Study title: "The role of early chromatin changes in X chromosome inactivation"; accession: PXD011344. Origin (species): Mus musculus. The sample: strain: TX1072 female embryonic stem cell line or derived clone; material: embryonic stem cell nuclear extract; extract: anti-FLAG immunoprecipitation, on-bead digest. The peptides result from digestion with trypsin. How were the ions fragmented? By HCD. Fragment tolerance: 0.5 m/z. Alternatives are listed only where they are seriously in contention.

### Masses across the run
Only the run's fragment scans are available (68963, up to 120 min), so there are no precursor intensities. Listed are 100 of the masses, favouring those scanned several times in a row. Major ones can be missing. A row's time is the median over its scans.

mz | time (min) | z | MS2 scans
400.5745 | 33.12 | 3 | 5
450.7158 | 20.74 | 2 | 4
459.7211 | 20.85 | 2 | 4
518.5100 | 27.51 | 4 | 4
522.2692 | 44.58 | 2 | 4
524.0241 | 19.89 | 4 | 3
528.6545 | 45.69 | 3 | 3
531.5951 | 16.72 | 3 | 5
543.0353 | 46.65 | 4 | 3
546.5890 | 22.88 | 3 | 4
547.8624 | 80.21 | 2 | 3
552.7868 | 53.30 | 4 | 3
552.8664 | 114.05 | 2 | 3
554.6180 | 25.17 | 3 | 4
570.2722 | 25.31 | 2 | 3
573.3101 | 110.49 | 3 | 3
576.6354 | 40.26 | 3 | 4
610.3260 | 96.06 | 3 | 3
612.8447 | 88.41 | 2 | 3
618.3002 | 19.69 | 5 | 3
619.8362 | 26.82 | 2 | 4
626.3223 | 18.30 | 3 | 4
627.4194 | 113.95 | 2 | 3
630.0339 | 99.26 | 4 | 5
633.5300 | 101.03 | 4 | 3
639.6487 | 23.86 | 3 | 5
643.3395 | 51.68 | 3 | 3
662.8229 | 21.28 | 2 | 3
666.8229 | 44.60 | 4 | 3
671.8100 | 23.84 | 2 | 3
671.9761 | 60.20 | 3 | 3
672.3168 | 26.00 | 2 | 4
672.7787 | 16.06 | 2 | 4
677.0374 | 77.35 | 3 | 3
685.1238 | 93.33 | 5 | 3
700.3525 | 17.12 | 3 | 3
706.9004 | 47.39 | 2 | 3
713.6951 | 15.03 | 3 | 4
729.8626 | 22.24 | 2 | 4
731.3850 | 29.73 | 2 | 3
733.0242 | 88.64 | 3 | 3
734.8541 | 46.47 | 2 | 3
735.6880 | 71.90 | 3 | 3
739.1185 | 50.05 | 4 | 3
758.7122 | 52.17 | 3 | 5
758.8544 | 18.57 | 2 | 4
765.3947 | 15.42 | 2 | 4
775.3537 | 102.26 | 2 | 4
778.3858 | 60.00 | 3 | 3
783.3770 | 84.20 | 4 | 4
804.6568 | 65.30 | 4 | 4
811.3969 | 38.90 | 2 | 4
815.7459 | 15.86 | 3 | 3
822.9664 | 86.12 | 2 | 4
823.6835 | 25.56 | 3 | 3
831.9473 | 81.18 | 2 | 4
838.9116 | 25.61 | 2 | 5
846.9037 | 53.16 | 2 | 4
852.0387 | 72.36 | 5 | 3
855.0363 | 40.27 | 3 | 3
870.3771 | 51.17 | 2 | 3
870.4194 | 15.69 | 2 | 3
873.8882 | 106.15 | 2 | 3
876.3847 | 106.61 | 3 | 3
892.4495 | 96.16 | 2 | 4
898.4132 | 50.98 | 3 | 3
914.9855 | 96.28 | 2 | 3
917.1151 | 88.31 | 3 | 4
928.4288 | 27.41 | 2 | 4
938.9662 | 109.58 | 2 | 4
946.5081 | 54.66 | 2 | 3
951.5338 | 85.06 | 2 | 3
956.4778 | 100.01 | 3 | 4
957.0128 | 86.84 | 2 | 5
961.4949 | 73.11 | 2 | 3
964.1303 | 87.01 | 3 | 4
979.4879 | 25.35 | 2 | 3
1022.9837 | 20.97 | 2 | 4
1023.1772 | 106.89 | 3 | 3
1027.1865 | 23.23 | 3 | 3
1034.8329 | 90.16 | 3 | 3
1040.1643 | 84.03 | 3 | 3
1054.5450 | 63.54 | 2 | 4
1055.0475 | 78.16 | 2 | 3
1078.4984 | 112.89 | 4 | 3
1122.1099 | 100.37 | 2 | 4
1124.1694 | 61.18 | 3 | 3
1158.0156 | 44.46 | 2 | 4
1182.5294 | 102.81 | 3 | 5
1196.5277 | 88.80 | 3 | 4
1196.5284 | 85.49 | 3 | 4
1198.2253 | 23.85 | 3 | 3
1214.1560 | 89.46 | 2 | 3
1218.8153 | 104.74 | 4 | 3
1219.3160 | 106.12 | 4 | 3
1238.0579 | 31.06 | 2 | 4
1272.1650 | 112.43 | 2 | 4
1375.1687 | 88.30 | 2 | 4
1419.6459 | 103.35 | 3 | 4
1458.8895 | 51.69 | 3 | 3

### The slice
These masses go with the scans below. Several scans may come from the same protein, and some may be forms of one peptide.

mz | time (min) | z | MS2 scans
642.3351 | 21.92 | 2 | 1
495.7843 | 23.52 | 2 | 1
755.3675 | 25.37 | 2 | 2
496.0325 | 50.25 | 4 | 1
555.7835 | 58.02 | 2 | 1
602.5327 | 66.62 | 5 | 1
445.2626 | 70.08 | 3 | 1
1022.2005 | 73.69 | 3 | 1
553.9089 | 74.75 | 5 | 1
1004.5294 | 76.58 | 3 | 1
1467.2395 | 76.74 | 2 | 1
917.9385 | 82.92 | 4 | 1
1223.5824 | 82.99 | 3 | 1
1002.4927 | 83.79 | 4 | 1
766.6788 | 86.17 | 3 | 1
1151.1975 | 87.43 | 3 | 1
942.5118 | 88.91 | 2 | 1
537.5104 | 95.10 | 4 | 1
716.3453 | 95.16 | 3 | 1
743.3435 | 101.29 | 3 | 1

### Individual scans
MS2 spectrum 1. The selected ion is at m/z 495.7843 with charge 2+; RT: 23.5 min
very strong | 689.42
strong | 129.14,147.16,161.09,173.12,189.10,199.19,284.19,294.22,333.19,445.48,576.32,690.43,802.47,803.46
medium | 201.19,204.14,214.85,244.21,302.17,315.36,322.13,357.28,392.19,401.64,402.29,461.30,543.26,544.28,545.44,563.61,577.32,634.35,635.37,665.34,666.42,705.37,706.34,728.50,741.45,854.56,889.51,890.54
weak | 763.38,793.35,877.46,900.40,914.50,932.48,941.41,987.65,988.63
Assigned peaks:
y_1+ +K	147.16
y_2+ +W	333.19
y_3+ +K	461.30
y_4+ +D	576.32
y_5+ +I	689.42
y_6+ +I	802.47
y_7+ +S	889.51
y_7++	445.48
b_2+ +TS	189.10
b_3+ +I	302.17
y_1-H2O+	129.14
b_3-H2O+	284.19
a_2+	161.09
y_4+ 13C	577.32
y_5+ 13C	690.43
y_6+ 13C	803.46
Rank 1: TSIIDKWK 0.99
From: Unconventional myosin-X (Myo10, F8VQB6)

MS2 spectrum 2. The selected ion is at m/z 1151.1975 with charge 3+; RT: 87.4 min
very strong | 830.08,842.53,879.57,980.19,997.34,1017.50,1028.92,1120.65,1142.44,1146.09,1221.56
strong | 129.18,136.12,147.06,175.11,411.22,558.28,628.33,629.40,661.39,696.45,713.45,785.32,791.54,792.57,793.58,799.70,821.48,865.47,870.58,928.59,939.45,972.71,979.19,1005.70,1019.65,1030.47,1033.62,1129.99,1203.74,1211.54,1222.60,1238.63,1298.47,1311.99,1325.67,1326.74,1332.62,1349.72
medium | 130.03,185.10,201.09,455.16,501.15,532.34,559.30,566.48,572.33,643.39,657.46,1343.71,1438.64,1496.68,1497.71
Assigned peaks:
y_1+ +K	147.06
y_3+ +TY	411.22
y_4+ +F	558.28
y_5+ +V	657.46
y_6+ +Q	785.32
y_7+ +G	842.53
y_8+ +Y	1005.70
y_9+ +D	1120.65
y_10+ +T	1221.56
y_11+ +Q	1349.72
y_12+ +F	1496.68
b_5+	566.48
b_6+ +F	713.45
b_11+	1211.54
b_12+ +S	1298.47
b_16++	830.08
b_17++ +V	879.57
y_1-H2O+	129.18
b_27-H2O++	1438.64
immonium Y	136.12
y_4+ 13C	559.30
y_10+ 13C	1222.60
y_12+ 13C	1497.71
Rank 1: ENGQHFPSTVNSCAEGVVVFQTDYGQVFTYK 0.99
From: Unconventional myosin-X (Myo10, F8VQB6)

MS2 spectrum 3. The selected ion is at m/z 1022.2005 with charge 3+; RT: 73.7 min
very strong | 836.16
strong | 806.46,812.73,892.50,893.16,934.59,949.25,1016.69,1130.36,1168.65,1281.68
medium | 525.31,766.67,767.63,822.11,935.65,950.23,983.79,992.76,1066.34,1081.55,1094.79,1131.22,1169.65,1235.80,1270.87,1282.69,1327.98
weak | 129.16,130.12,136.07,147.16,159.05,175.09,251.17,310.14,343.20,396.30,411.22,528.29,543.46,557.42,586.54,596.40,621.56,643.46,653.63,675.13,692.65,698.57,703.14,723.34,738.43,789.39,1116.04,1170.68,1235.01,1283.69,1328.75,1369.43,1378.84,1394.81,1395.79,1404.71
Assigned peaks:
y_1+ +K	147.16
y_2+ +Y	310.14
y_3+ +T	411.22
y_4+ +N	525.31
y_5+ +A	596.40
y_7+ +PL	806.46
y_9+ +GA	934.59
y_10+ +F	1081.55
y_11+ +S	1168.65
y_12+ +L	1281.68
y_13+ +I	1394.81
y_14++ +H	766.67
b_3+ +RGE	343.20
b_5+ +GK	528.29
b_7+ +PL	738.43
b_10++ +EVF	557.42
b_11++ +Q	621.56
b_12+ +Y	1404.71
b_13++ +E	767.63
b_14++ +H	836.16
b_15++ +I	892.50
b_16++ +L	949.25
b_17++ +S	992.76
b_18++ +F	1066.34
b_19++ +G	1094.79
b_20++ +A	1130.36
b_22++ +PL	1235.01
b_23++ +A	1270.87
b_24++ +N	1327.98
y_7-NH3+	789.39
y_15-H2O++	822.11
b_17-H2O++	983.79
b_25-H2O++	1369.43
immonium Y	136.07
y_9+ 13C	935.65
y_11+ 13C	1169.65
y_12+ 13C	1282.69
y_13+ 13C	1395.79
Rank 1: RGEGKPLEVFQYEHILSFGAPLANTYK 0.99
From: Unconventional myosin-X (Myo10, F8VQB6)

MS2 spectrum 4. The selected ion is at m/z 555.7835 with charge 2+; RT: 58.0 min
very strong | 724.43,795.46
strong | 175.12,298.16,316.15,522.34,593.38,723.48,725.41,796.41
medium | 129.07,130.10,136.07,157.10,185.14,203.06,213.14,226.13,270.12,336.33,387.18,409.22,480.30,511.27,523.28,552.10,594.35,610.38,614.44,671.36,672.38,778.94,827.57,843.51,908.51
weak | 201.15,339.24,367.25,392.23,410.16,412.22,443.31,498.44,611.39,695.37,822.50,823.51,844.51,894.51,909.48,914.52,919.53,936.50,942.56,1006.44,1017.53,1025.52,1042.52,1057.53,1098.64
Assigned peaks:
y_3+ +YAR	409.22
y_4+ +L	522.34
y_5+ +A	593.38
y_6+ +M	724.43
y_7+ +A	795.46
y_8+ +L	908.51
y_9++ +S	498.44
b_2+ +DS	203.06
b_3+ +L	316.15
b_4+ +A	387.18
b_9+	936.50
y_1-H2O+	157.10
y_3-NH3+	392.23
b_2-H2O+	185.14
b_3-H2O+	298.16
y_1+ or a_2+	175.12
immonium Y	136.07
y_3+ 13C	410.16
y_4+ 13C	523.28
y_5+ 13C	594.35
y_6+ 13C	725.41
y_7+ 13C	796.41
y_8+ 13C	909.48
Rank 1: DSLAMALYAR 0.99
From: Unconventional myosin-X (Myo10, F8VQB6)

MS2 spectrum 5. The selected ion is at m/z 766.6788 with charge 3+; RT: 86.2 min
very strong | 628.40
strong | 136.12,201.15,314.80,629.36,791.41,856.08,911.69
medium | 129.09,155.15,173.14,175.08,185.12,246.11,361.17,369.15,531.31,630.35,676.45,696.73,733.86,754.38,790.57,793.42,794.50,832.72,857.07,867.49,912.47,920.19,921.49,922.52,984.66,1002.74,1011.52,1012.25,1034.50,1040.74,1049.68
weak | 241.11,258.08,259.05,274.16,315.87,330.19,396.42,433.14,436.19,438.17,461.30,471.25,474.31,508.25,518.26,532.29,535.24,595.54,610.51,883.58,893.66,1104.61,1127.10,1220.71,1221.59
Assigned peaks:
y_1+ +R	175.08
y_2+ +A	246.11
y_4+ +CS	436.19
y_5+ +V	535.24
y_7+ +EE	793.42
y_8+ +K	921.49
y_8++	461.30
y_9+ +I	1034.50
y_10+ +W	1220.71
y_11++ +M	676.45
y_12++ +D	733.86
y_13++ +L	790.57
y_14++ +M	856.08
y_15++ +Q	920.19
y_16++ +E	984.66
b_2+ +AE	201.15
b_3+ +E	330.19
y_18-H2O++	1104.61
a_2+	173.14
y_8+ 13C	922.52
y_10+ 13C	1221.59
Rank 1: AEEEQMLDMWIKEEVCSAR at M+1 0.90; AEEEQ(+0.98)MLDMWIKEEVCSAR 0.10
Deamidation and a 13C precursor both add about 1 Da.
From: Unconventional myosin-X (Myo10, F8VQB6)

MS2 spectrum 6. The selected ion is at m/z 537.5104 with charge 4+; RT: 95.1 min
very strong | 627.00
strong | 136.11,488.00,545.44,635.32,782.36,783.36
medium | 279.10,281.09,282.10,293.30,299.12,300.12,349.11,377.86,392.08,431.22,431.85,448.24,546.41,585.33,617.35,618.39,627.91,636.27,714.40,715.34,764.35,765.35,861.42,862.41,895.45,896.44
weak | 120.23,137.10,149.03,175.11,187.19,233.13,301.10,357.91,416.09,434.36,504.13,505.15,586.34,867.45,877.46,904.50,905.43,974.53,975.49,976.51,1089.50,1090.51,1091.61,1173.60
Assigned peaks:
y_1+ +R	175.11
y_3+ +SS	349.11
y_4+ +V	448.24
y_5+ +H	585.33
y_5++	293.30
y_6+ +E	714.40
y_7+ +F	861.42
y_8+ +L	974.53
y_8++	488.00
y_9+ +D	1089.50
y_9++	545.44
y_10++ +Y	627.00
y_12+++ +FI	505.15
b_3++ +ESR	187.19
b_5+ +FD	635.32
b_6+ +F	782.36
b_7+ +I	895.45
b_9+ +YD	1173.60
b_5-H2O+	617.35
b_6-H2O+	764.35
b_7-H2O+	877.46
a_7+	867.45
y_4-NH3+ or y_7++	431.22
immonium F	120.23
immonium Y	136.11
y_5+ 13C	586.34
b_5+ 13C	636.27
y_6+ 13C	715.34
b_6+ 13C	783.36
y_7+ 13C	862.41
b_7+ 13C	896.44
y_8+ 13C	975.49
y_9+ 13C	1090.51
Rank 1: ESRFDFIYDLFEHVSSR 0.99
From: Unconventional myosin-X (Myo10, F8VQB6)

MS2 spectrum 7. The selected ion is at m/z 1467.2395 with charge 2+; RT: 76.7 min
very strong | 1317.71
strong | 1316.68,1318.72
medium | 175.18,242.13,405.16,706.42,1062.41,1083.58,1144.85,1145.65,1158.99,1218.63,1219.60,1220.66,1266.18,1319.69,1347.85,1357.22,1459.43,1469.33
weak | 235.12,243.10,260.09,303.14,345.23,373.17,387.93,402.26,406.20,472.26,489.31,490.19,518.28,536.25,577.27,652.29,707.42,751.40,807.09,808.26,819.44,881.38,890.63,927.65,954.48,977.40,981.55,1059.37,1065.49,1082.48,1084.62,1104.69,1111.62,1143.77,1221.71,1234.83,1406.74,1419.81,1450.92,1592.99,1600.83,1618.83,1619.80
Assigned peaks:
y_1+ +R	175.18
y_2+ +Q	303.14
y_3+ +V	402.26
y_4+ +S	489.31
y_5+ +Y	652.29
y_6+ +V	751.40
y_10+	1219.60
y_11+ +P	1316.68
y_20++	1144.85
b_2+ +LQ	242.13
b_3+ +Y	405.16
b_4+ +L	518.28
b_8+	981.55
b_9+ +T	1082.48
y_4-NH3+	472.26
y_12-H2O++	706.42
b_9-NH3+	1065.49
b_3+ 13C	406.20
Rank 1: LQYLQGDYTPHTSIPPLEEVYSVQR 0.99
From: Unconventional myosin-X (Myo10, F8VQB6)

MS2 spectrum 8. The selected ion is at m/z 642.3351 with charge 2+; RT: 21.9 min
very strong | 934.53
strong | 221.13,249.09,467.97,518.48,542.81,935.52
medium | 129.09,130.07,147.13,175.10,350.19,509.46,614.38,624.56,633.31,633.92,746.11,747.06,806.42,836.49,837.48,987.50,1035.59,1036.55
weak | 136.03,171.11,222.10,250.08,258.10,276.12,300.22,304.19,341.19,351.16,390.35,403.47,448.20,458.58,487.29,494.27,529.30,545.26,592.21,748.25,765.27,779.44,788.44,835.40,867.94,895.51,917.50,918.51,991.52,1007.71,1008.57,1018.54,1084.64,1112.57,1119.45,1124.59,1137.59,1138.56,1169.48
Assigned peaks:
y_1+ +K	147.13
y_2+ +E	276.12
y_4+ +RL	545.26
y_6+ +YE	837.48
y_7+ +P	934.53
y_7++	467.97
y_8+ +T	1035.59
y_8++	518.48
b_2+ +TF	249.09
b_3+ +T	350.19
b_7+	895.51
b_7++	448.20
b_8+ +L	1008.57
b_9+ +E	1137.59
y_1-H2O+	129.09
y_2-H2O+	258.10
y_7-NH3+	917.50
y_8-NH3+	1018.54
y_8-H2O++	509.46
b_5-H2O+	592.21
b_8-NH3+	991.52
a_2+	221.13
precursor-H2O++	633.31
immonium Y	136.03
b_3+ 13C	351.16
y_7-NH3+ 13C	918.51
y_7+ 13C	935.52
y_8+ 13C	1036.55
b_9+ 13C	1138.56
Rank 1: TFTPYERLEK 0.99
From: Unconventional myosin-X (Myo10, F8VQB6)

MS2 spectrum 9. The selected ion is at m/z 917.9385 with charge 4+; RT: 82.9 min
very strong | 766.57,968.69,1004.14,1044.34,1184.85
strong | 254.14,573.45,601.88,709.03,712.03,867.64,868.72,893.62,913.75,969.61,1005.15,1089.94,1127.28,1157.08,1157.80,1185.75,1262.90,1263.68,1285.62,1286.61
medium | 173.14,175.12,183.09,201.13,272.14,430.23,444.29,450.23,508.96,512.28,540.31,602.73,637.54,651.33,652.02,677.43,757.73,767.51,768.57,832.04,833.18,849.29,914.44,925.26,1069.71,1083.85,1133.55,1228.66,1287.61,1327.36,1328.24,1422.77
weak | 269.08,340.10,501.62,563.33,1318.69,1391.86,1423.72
Assigned peaks:
y_1+ +R	175.12
y_3+ +FQ	450.23
y_4+ +L	563.33
y_5+ +N	677.43
y_10+	1228.66
y_11+ +G	1285.62
y_12+ +H	1422.77
y_14++ +EL	833.18
y_15++ +A	868.72
y_16++ +L	925.26
y_17++ +S	968.69
y_18++ +A	1004.14
y_19++ +M	1069.71
y_20++ +D	1127.28
y_21++ +D	1184.85
y_23++ +GV	1262.90
y_24++ +E	1327.36
y_25++ +E	1391.86
y_29+++	1089.94
y_30+++ +M	1133.55
y_31+++ +A	1157.08
b_2+ +VT	201.13
b_3+ +A	272.14
b_5+ +MH	540.31
b_6+ +P	637.54
b_8++ +LH	444.29
b_9++ +E	508.96
b_10++ +E	573.45
b_11++ +G	601.88
b_12++ +V	651.33
b_13++ +D	709.03
b_14++ +D	766.57
b_15++ +M	832.04
b_16++ +A	867.64
b_2-H2O+	183.09
b_3-H2O+	254.14
a_2+	173.14
a_5+	512.28
y_12++ or b_20+++	712.03
precursor-H2O++++	913.75
y_11+ 13C	1286.61
y_12+ 13C	1423.72
Rank 1: VTAMHPLHEEGVDDMASLAELHGGSIMYNLFQR 0.99
From: Unconventional myosin-X (Myo10, F8VQB6)

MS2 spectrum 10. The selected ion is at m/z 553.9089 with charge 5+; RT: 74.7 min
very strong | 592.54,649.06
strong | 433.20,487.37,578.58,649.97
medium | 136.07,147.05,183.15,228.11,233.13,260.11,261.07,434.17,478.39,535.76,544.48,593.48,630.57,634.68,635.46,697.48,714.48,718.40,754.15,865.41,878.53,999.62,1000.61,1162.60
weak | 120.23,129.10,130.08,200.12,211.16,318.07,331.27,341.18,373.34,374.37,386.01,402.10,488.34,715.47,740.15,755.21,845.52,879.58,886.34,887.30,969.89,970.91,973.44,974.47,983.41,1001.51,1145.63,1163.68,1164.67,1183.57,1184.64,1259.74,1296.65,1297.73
Assigned peaks:
y_1+ +K	147.05
y_2+ +L	260.11
y_3+ +L	373.34
y_4+ +N	487.37
y_6+ +NL	714.48
y_9+ +GDI	999.62
y_10+ +Y	1162.60
y_11+ +P	1259.74
y_11++	630.57
b_3+ +YTH	402.10
b_7+	886.34
b_8+ +S	973.44
b_9++ +P	535.76
b_10+ +L	1183.57
b_10++	592.54
b_11+ +L	1296.65
b_11++	649.06
b_13++ +PL	754.15
b_17++	969.89
y_1-H2O+	129.10
y_1-NH3+	130.08
y_10-NH3+	1145.63
b_12++ or y_6-NH3+	697.48
immonium Y	136.07
y_4+ 13C	488.34
y_6+ 13C	715.47
y_10+ 13C	1163.68
b_10+ 13C	1184.64
b_11+ 13C	1297.73
Rank 1: YTHHPLHSPLLPLPYGDINLNLLK 0.99
From: Unconventional myosin-X (Myo10, F8VQB6)

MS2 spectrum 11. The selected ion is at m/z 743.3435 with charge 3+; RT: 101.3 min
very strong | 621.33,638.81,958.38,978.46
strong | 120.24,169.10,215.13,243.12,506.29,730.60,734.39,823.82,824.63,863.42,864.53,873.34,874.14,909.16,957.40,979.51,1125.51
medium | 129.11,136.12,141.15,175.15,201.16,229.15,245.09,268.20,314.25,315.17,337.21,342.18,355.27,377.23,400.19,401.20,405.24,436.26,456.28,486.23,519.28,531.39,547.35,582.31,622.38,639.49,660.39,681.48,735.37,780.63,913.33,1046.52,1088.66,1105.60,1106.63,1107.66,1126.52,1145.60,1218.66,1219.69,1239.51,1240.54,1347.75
Assigned peaks:
y_1+ +R	175.15
y_3+ +CV	377.23
y_4+ +E	506.29
y_5+ +D	621.33
y_6+ +I	734.39
y_7+ +E	863.42
y_8+ +D	978.46
y_9+ +F	1125.51
y_10+ +N	1239.51
b_3++ +AAQ	136.12
b_4+ +E	400.19
b_5+ +F	547.35
b_6+ +L	660.39
b_9-H2O++	486.23
a_3+	243.12
a_5+	519.28
immonium F	120.24
y_5+ 13C	622.38
y_6+ 13C	735.37
y_9+ 13C	1126.52
y_10+ 13C	1240.54
Rank 1: AAQEFLESLNFDEIDECVR 0.99
From: Unconventional myosin-X (Myo10, F8VQB6)

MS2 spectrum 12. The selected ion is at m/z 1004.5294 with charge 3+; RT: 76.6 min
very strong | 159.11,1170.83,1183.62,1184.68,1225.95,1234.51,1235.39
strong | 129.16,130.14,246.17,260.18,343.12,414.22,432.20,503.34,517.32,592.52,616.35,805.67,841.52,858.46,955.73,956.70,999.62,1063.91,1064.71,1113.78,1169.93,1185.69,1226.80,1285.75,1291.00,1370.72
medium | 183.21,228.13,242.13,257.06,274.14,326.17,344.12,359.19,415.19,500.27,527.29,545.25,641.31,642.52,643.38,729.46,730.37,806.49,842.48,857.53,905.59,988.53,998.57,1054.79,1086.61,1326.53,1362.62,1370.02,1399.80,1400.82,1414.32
Assigned peaks:
y_2+ +IK	260.18
y_4+ +QD	503.34
y_5+ +I	616.35
y_6+ +L	729.46
y_7+ +Q	857.53
y_9+ +TQ	1086.61
y_10+ +P	1183.62
y_10++	592.52
y_12+ +DT	1399.80
y_14++ +PI	805.67
y_17++ +TKA	955.73
y_19++ +TD	1063.91
y_21++ +NV	1169.93
y_22++ +Q	1234.51
y_23++ +I	1291.00
y_24++ +A	1326.53
y_25++ +S	1370.02
b_2+ +WS	274.14
b_4+ +SA	432.20
b_5+ +I	545.25
y_1-H2O+	129.16
y_2-H2O+	242.13
y_19-H2O++	1054.79
b_3-H2O+	343.12
b_5-H2O+	527.29
a_2+	246.17
precursor-H2O+++	998.57
immonium W	159.11
y_10+ 13C	1184.68
y_12+ 13C	1400.82
Rank 1: WSSAIQNVTDTKAPIDTPTQQLIQDIK 0.99
From: Unconventional myosin-X (Myo10, F8VQB6)

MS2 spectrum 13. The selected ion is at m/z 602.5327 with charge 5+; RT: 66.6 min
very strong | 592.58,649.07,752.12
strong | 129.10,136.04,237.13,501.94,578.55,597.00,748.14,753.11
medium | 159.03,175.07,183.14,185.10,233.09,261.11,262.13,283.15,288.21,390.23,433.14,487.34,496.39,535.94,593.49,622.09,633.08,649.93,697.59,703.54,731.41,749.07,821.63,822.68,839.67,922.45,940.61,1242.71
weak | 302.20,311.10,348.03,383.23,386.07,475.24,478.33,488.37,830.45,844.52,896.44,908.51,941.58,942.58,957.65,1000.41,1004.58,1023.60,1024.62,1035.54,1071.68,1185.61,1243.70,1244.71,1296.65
Compared with scan 10, this peptide measures about 243.12 Da heavier. Shared peaks include that scan's b_10++, b_11+ and b_11++. Moved by the same mass, divided by the ion's charge: scan 10's y_1+ to 390.23 (y_3+ here), y_6+ to 957.65 (y_8+ here), y_9+ to 1242.71 (y_11+ here), y_11++ to 752.12 (y_13++ here).
Assigned peaks:
y_3+ +KDK	390.23
y_8+	957.65
y_10+ +DI	1185.61
y_11+ +G	1242.71
y_11++	622.09
y_12++ +Y	703.54
y_13++ +P	752.12
y_13+++	501.94
b_8++	487.34
b_10++ +PL	592.58
b_11+ +L	1296.65
b_11++	649.07
b_12++ +P	697.59
y_1-H2O+	129.10
y_8-NH3+	940.61
b_6-H2O+	731.41
a_2+	237.13
b_9++ or y_9++	535.94
immonium Y	136.04
y_8-NH3+ 13C	941.58
y_11+ 13C	1243.70
Rank 1: YTHHPLHSPLLPLPYGDINLNLLKDK 0.99
From: Unconventional myosin-X (Myo10, F8VQB6)

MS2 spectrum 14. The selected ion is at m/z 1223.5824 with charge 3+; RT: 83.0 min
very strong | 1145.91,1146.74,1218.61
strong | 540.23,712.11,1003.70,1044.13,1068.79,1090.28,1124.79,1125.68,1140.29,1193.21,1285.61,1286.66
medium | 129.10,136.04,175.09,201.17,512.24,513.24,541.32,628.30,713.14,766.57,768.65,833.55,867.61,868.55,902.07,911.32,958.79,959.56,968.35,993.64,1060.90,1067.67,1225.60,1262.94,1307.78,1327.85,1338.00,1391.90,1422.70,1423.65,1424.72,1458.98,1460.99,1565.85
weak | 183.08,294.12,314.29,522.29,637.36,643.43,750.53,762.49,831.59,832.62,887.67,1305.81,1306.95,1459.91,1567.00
The same neutral mass as scan 9, at another charge and at about the same time. The peaks in common include that scan's b_6+, b_14++, b_16++, y_1+, y_11+, y_12+, y_23++ and y_25++.
Assigned peaks:
y_1+ +R	175.09
y_11+	1285.61
y_11++	643.43
y_12+ +H	1422.70
y_13++ +L	768.65
y_23++	1262.94
y_25++ +EE	1391.90
y_28+++ +PLH	1044.13
b_2+ +VT	201.17
b_5+ +AMH	540.23
b_6+ +P	637.36
b_7+ +L	750.53
b_8+ +H	887.67
b_14++	766.57
b_16++ +MA	867.61
b_17++ +S	911.32
b_20++ +LAE	1067.67
b_2-H2O+	183.08
b_5-H2O+	522.29
b_17-H2O++	902.07
a_5+	512.24
b_20+++ or y_12++	712.11
immonium Y	136.04
b_5+ 13C	541.32
y_11+ 13C	1286.66
Rank 1: VTAMHPLHEEGVDDMASLAELHGGSIMYNLFQR 0.99
From: Unconventional myosin-X (Myo10, F8VQB6)

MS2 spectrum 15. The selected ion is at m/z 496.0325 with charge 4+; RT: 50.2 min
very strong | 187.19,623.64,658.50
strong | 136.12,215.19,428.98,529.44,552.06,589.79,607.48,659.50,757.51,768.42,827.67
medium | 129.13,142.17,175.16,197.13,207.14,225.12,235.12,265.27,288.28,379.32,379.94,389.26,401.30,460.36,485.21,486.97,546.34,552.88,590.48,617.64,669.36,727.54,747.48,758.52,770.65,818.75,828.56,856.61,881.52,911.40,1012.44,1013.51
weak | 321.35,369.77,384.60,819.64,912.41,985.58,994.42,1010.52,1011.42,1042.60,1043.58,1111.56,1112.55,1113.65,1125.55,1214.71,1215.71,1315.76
Assigned peaks:
y_1+ +R	175.16
y_2+ +I	288.28
y_3+ +L	401.30
y_4+ +K	529.44
y_5+ +E	658.50
y_6+ +V	757.51
y_6++	379.32
y_7+ +V	856.61
y_7++	428.98
y_8+ +E	985.58
y_9+ +G	1042.60
y_10+ +A	1113.65
y_11+ +T	1214.71
y_12+ +T	1315.76
y_13+++ +H	485.21
y_14++ +S	770.65
y_15++ +N	827.67
y_15+++	552.06
y_16+++ +I	589.79
y_17+++ +T	623.64
b_2+ +IT	215.19
b_7++	384.60
b_11+	1125.55
b_2-H2O+	197.13
a_2+	187.19
y_4++ or b_5++	265.27
y_5+ 13C	659.50
y_6+ 13C	758.52
y_11+ 13C	1215.71
Rank 1: ITINSHTTAGEVVEKLIR 0.99
From: Unconventional myosin-X (Myo10, F8VQB6)

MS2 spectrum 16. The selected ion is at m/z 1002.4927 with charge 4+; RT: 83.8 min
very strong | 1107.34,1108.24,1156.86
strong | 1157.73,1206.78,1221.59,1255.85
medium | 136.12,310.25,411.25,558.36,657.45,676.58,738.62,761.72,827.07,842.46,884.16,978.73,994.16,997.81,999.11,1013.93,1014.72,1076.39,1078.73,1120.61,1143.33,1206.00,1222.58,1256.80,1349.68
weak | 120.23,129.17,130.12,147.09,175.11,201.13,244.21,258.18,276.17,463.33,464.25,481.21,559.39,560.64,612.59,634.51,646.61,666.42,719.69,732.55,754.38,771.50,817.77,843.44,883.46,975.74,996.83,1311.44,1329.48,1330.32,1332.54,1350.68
Assigned peaks:
y_1+ +K	147.09
y_2+ +Y	310.25
y_3+ +T	411.25
y_4+ +F	558.36
y_5+ +V	657.45
y_7+ +GQ	842.46
y_10+ +TDY	1221.59
y_11+ +Q	1349.68
b_10++	634.51
b_15++	883.46
b_17++ +SC	978.73
b_18++ +A	1013.93
b_18+++	676.58
b_19++ +E	1078.73
b_19+++	719.69
b_20++ +G	1107.34
b_20+++	738.62
b_21++ +V	1156.86
b_21+++	771.50
b_22++ +V	1206.00
b_23++ +V	1255.85
b_24++ +F	1329.48
y_1-H2O+	129.17
b_5-H2O+	666.42
a_2+	258.18
y_9+ or b_9+	1120.61
precursor-H2O++++	997.81
immonium F	120.23
immonium Y	136.12
y_4+ 13C	559.39
y_7+ 13C	843.44
y_10+ 13C	1222.58
y_11+ 13C	1350.68
Rank 1: VWLRENGQHFPSTVNSCAEGVVVFQTDYGQVFTYK at M+1 0.75; VWLREN(+0.98)GQHFPSTVNSCAEGVVVFQTDYGQVFTYK 0.10
Deamidation and a 13C precursor both add about 1 Da.
From: Unconventional myosin-X (Myo10, F8VQB6)

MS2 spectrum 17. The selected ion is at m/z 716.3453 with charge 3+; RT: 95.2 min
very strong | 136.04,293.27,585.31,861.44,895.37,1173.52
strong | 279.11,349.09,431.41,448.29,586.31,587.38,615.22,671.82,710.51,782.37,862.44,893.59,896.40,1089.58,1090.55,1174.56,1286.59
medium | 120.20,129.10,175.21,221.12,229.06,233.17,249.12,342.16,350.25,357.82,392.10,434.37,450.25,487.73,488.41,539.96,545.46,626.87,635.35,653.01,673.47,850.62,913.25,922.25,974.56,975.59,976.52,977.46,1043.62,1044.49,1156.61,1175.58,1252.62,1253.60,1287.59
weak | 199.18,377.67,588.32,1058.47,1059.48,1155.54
The same neutral mass as scan 6, in a different charge state and at about the same time. Shared peaks include that scan's y_5+, y_5++, y_7+, y_8+, y_8++, y_9+, y_9++ and y_10++.
Assigned peaks:
y_3+ +SSR	349.09
y_4+ +V	448.29
y_5+ +H	585.31
y_5++	293.27
y_7+ +FE	861.44
y_7++	431.41
y_8+ +L	974.56
y_8++	487.73
y_9+ +D	1089.58
y_9++	545.46
y_10+ +Y	1252.62
y_10++	626.87
y_16+++	673.47
b_6+	782.37
b_7+ +I	895.37
b_8+ +Y	1058.47
b_9+ +D	1173.52
b_9++	587.38
b_10+ +L	1286.59
b_13++ +FEH	850.62
b_9-H2O+	1155.54
y_1+ or y_3++	175.21
precursor-H2O+++	710.51
immonium F	120.20
immonium Y	136.04
y_3+ 13C	350.25
y_5+ 13C	586.31
y_7+ 13C	862.44
b_7+ 13C	896.40
y_8+ 13C	975.59
y_9+ 13C	1090.55
b_9+ 13C	1174.56
y_10+ 13C	1253.60
b_10+ 13C	1287.59
Rank 1: ESRFDFIYDLFEHVSSR 0.99
From: Unconventional myosin-X (Myo10, F8VQB6)

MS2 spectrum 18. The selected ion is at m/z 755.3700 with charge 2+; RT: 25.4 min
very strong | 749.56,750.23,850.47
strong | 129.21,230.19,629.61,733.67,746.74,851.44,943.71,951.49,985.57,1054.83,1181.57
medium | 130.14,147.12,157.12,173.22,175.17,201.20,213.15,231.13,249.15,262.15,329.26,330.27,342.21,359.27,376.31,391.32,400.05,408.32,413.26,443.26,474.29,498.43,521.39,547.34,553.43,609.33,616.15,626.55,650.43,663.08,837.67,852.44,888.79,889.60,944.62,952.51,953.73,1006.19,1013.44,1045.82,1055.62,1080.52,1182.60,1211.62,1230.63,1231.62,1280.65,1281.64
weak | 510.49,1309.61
Assigned peaks:
y_1+ +R	175.17
y_3+ +SP	359.27
y_5+ +PP	553.43
y_6+ +P	650.43
y_8+ +PC	850.47
y_9+ +T	951.49
y_10+ +E	1080.52
y_11+ +T	1181.57
y_12+ +V	1280.65
b_2+ +TQ	230.19
b_3+ +V	329.26
y_1-H2O+	157.12
y_3-NH3+	342.21
b_2-NH3+	213.15
b_4-NH3+	413.26
precursor-H2O++	746.74
y_8+ 13C	851.44
y_9+ 13C	952.51
y_11+ 13C	1182.60
y_12+ 13C	1281.64
Rank 1: TQVTETPCPPPSPR 0.99
From: Kelch domain-containing protein 4 (Klhdc4, Q921I2)

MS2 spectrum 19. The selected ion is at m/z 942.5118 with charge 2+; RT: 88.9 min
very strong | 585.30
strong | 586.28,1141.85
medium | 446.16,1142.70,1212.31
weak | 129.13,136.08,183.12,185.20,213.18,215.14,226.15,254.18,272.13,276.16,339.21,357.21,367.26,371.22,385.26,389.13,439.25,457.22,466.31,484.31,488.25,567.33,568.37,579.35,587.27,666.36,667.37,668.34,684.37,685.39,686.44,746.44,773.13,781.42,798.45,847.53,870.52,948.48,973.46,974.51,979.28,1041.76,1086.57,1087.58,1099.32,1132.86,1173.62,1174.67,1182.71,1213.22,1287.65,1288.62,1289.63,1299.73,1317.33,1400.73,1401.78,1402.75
Assigned peaks:
y_2+ +EK	276.16
y_4+ +PD	488.25
y_5+ +P	585.30
y_6+ +V	684.37
y_8+ +SV	870.52
y_9+ +C	973.46
y_10+ +L	1086.57
y_11+ +S	1173.62
y_12+ +N	1287.65
y_13+ +L	1400.73
b_3+ +LGT	272.13
b_4+ +L	385.26
b_5+ +V	484.31
b_8+ +LNS	798.45
b_13+	1299.73
y_1-H2O+	129.13
y_5-H2O+	567.33
y_6-H2O+	666.36
y_6-NH3+	667.37
b_3-H2O+	254.18
b_4-H2O+	367.26
b_5-H2O+	466.31
b_6-H2O+	579.35
b_8-NH3+	781.42
b_12-H2O+	1182.71
a_4+	357.21
y_5+ 13C	586.28
y_6+ 13C	685.39
y_9+ 13C	974.51
y_11+ 13C	1174.67
y_12+ 13C	1288.62
y_13+ 13C	1401.78
Rank 1: LGTLVLNSLCSVVPPDEK 0.99
From: Unconventional myosin-X (Myo10, F8VQB6)

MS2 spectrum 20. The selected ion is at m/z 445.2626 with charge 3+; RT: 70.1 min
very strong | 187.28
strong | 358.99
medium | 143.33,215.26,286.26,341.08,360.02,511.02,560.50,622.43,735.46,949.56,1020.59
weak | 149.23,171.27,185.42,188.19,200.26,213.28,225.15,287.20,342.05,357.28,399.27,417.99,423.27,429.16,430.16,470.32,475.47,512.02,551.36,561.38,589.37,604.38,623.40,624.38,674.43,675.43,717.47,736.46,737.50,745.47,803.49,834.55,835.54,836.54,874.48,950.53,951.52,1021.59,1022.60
Assigned peaks:
y_3+ +FEK	423.27
y_4+ +K	551.36
y_5+ +A	622.43
y_6+ +L	735.46
y_7+ +V	834.55
y_7++	417.99
y_8+ +D	949.56
y_8++	475.47
y_9+ +A	1020.59
y_9++	511.02
y_9+++	341.08
y_10++ +V	560.50
b_2+ +TI	215.26
a_2+	187.28
a_3+	286.26
y_5+ 13C	623.40
y_6+ 13C	736.46
y_7+ 13C	835.54
y_8+ 13C	950.53
y_9+ 13C	1021.59
Rank 1: TIVADVLAKFEK 0.99
From: Unconventional myosin-X (Myo10, F8VQB6)

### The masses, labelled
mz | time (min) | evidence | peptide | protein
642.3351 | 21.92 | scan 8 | TFTPYERLEK | Myo10
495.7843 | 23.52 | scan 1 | TSIIDKWK | Myo10
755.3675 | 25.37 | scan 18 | TQVTETPCPPPSPR | Klhdc4
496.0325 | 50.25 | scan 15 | ITINSHTTAGEVVEKLIR | Myo10
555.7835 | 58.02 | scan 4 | DSLAMALYAR | Myo10
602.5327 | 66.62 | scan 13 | YTHHPLHSPLLPLPYGDINLNLLKDK | Myo10
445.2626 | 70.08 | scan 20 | TIVADVLAKFEK | Myo10
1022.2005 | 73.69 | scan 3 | RGEGKPLEVFQYEHILSFGAPLANTYK | Myo10
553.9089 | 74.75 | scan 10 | YTHHPLHSPLLPLPYGDINLNLLK | Myo10
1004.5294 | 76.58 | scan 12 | WSSAIQNVTDTKAPIDTPTQQLIQDIK | Myo10
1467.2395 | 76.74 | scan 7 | LQYLQGDYTPHTSIPPLEEVYSVQR | Myo10
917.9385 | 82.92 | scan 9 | VTAMHPLHEEGVDDMASLAELHGGSIMYNLFQR | Myo10
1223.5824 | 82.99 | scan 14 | VTAMHPLHEEGVDDMASLAELHGGSIMYNLFQR | Myo10
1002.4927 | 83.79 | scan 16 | VWLRENGQHFPSTVNSCAEGVVVFQTDYGQVFTYK at M+1 (uncertain) | Myo10
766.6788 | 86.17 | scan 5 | AEEEQMLDMWIKEEVCSAR at M+1 | Myo10
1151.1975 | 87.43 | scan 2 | ENGQHFPSTVNSCAEGVVVFQTDYGQVFTYK | Myo10
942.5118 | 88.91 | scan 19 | LGTLVLNSLCSVVPPDEK | Myo10
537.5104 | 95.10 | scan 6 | ESRFDFIYDLFEHVSSR | Myo10
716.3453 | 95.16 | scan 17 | ESRFDFIYDLFEHVSSR | Myo10
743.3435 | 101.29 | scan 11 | AAQEFLESLNFDEIDECVR | Myo10

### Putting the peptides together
- Scans 1, 2, 3, 4, 5, 6, 7, 8, 9, 10, 11, 12, 13, 14, 15, 16, 17, 19 and 20: 17 peptides of Unconventional myosin-X (Myo10, F8VQB6). These scans cover residues 11-45, 54-86, 399-408, 578-594, 936-954, 1443-1460, 1492-1518, 1539-1564, 1718-1735, 1763-1774, 1839-1863, 1874-1883, 1907-1933 and 1989-2015 of its 2062 residues.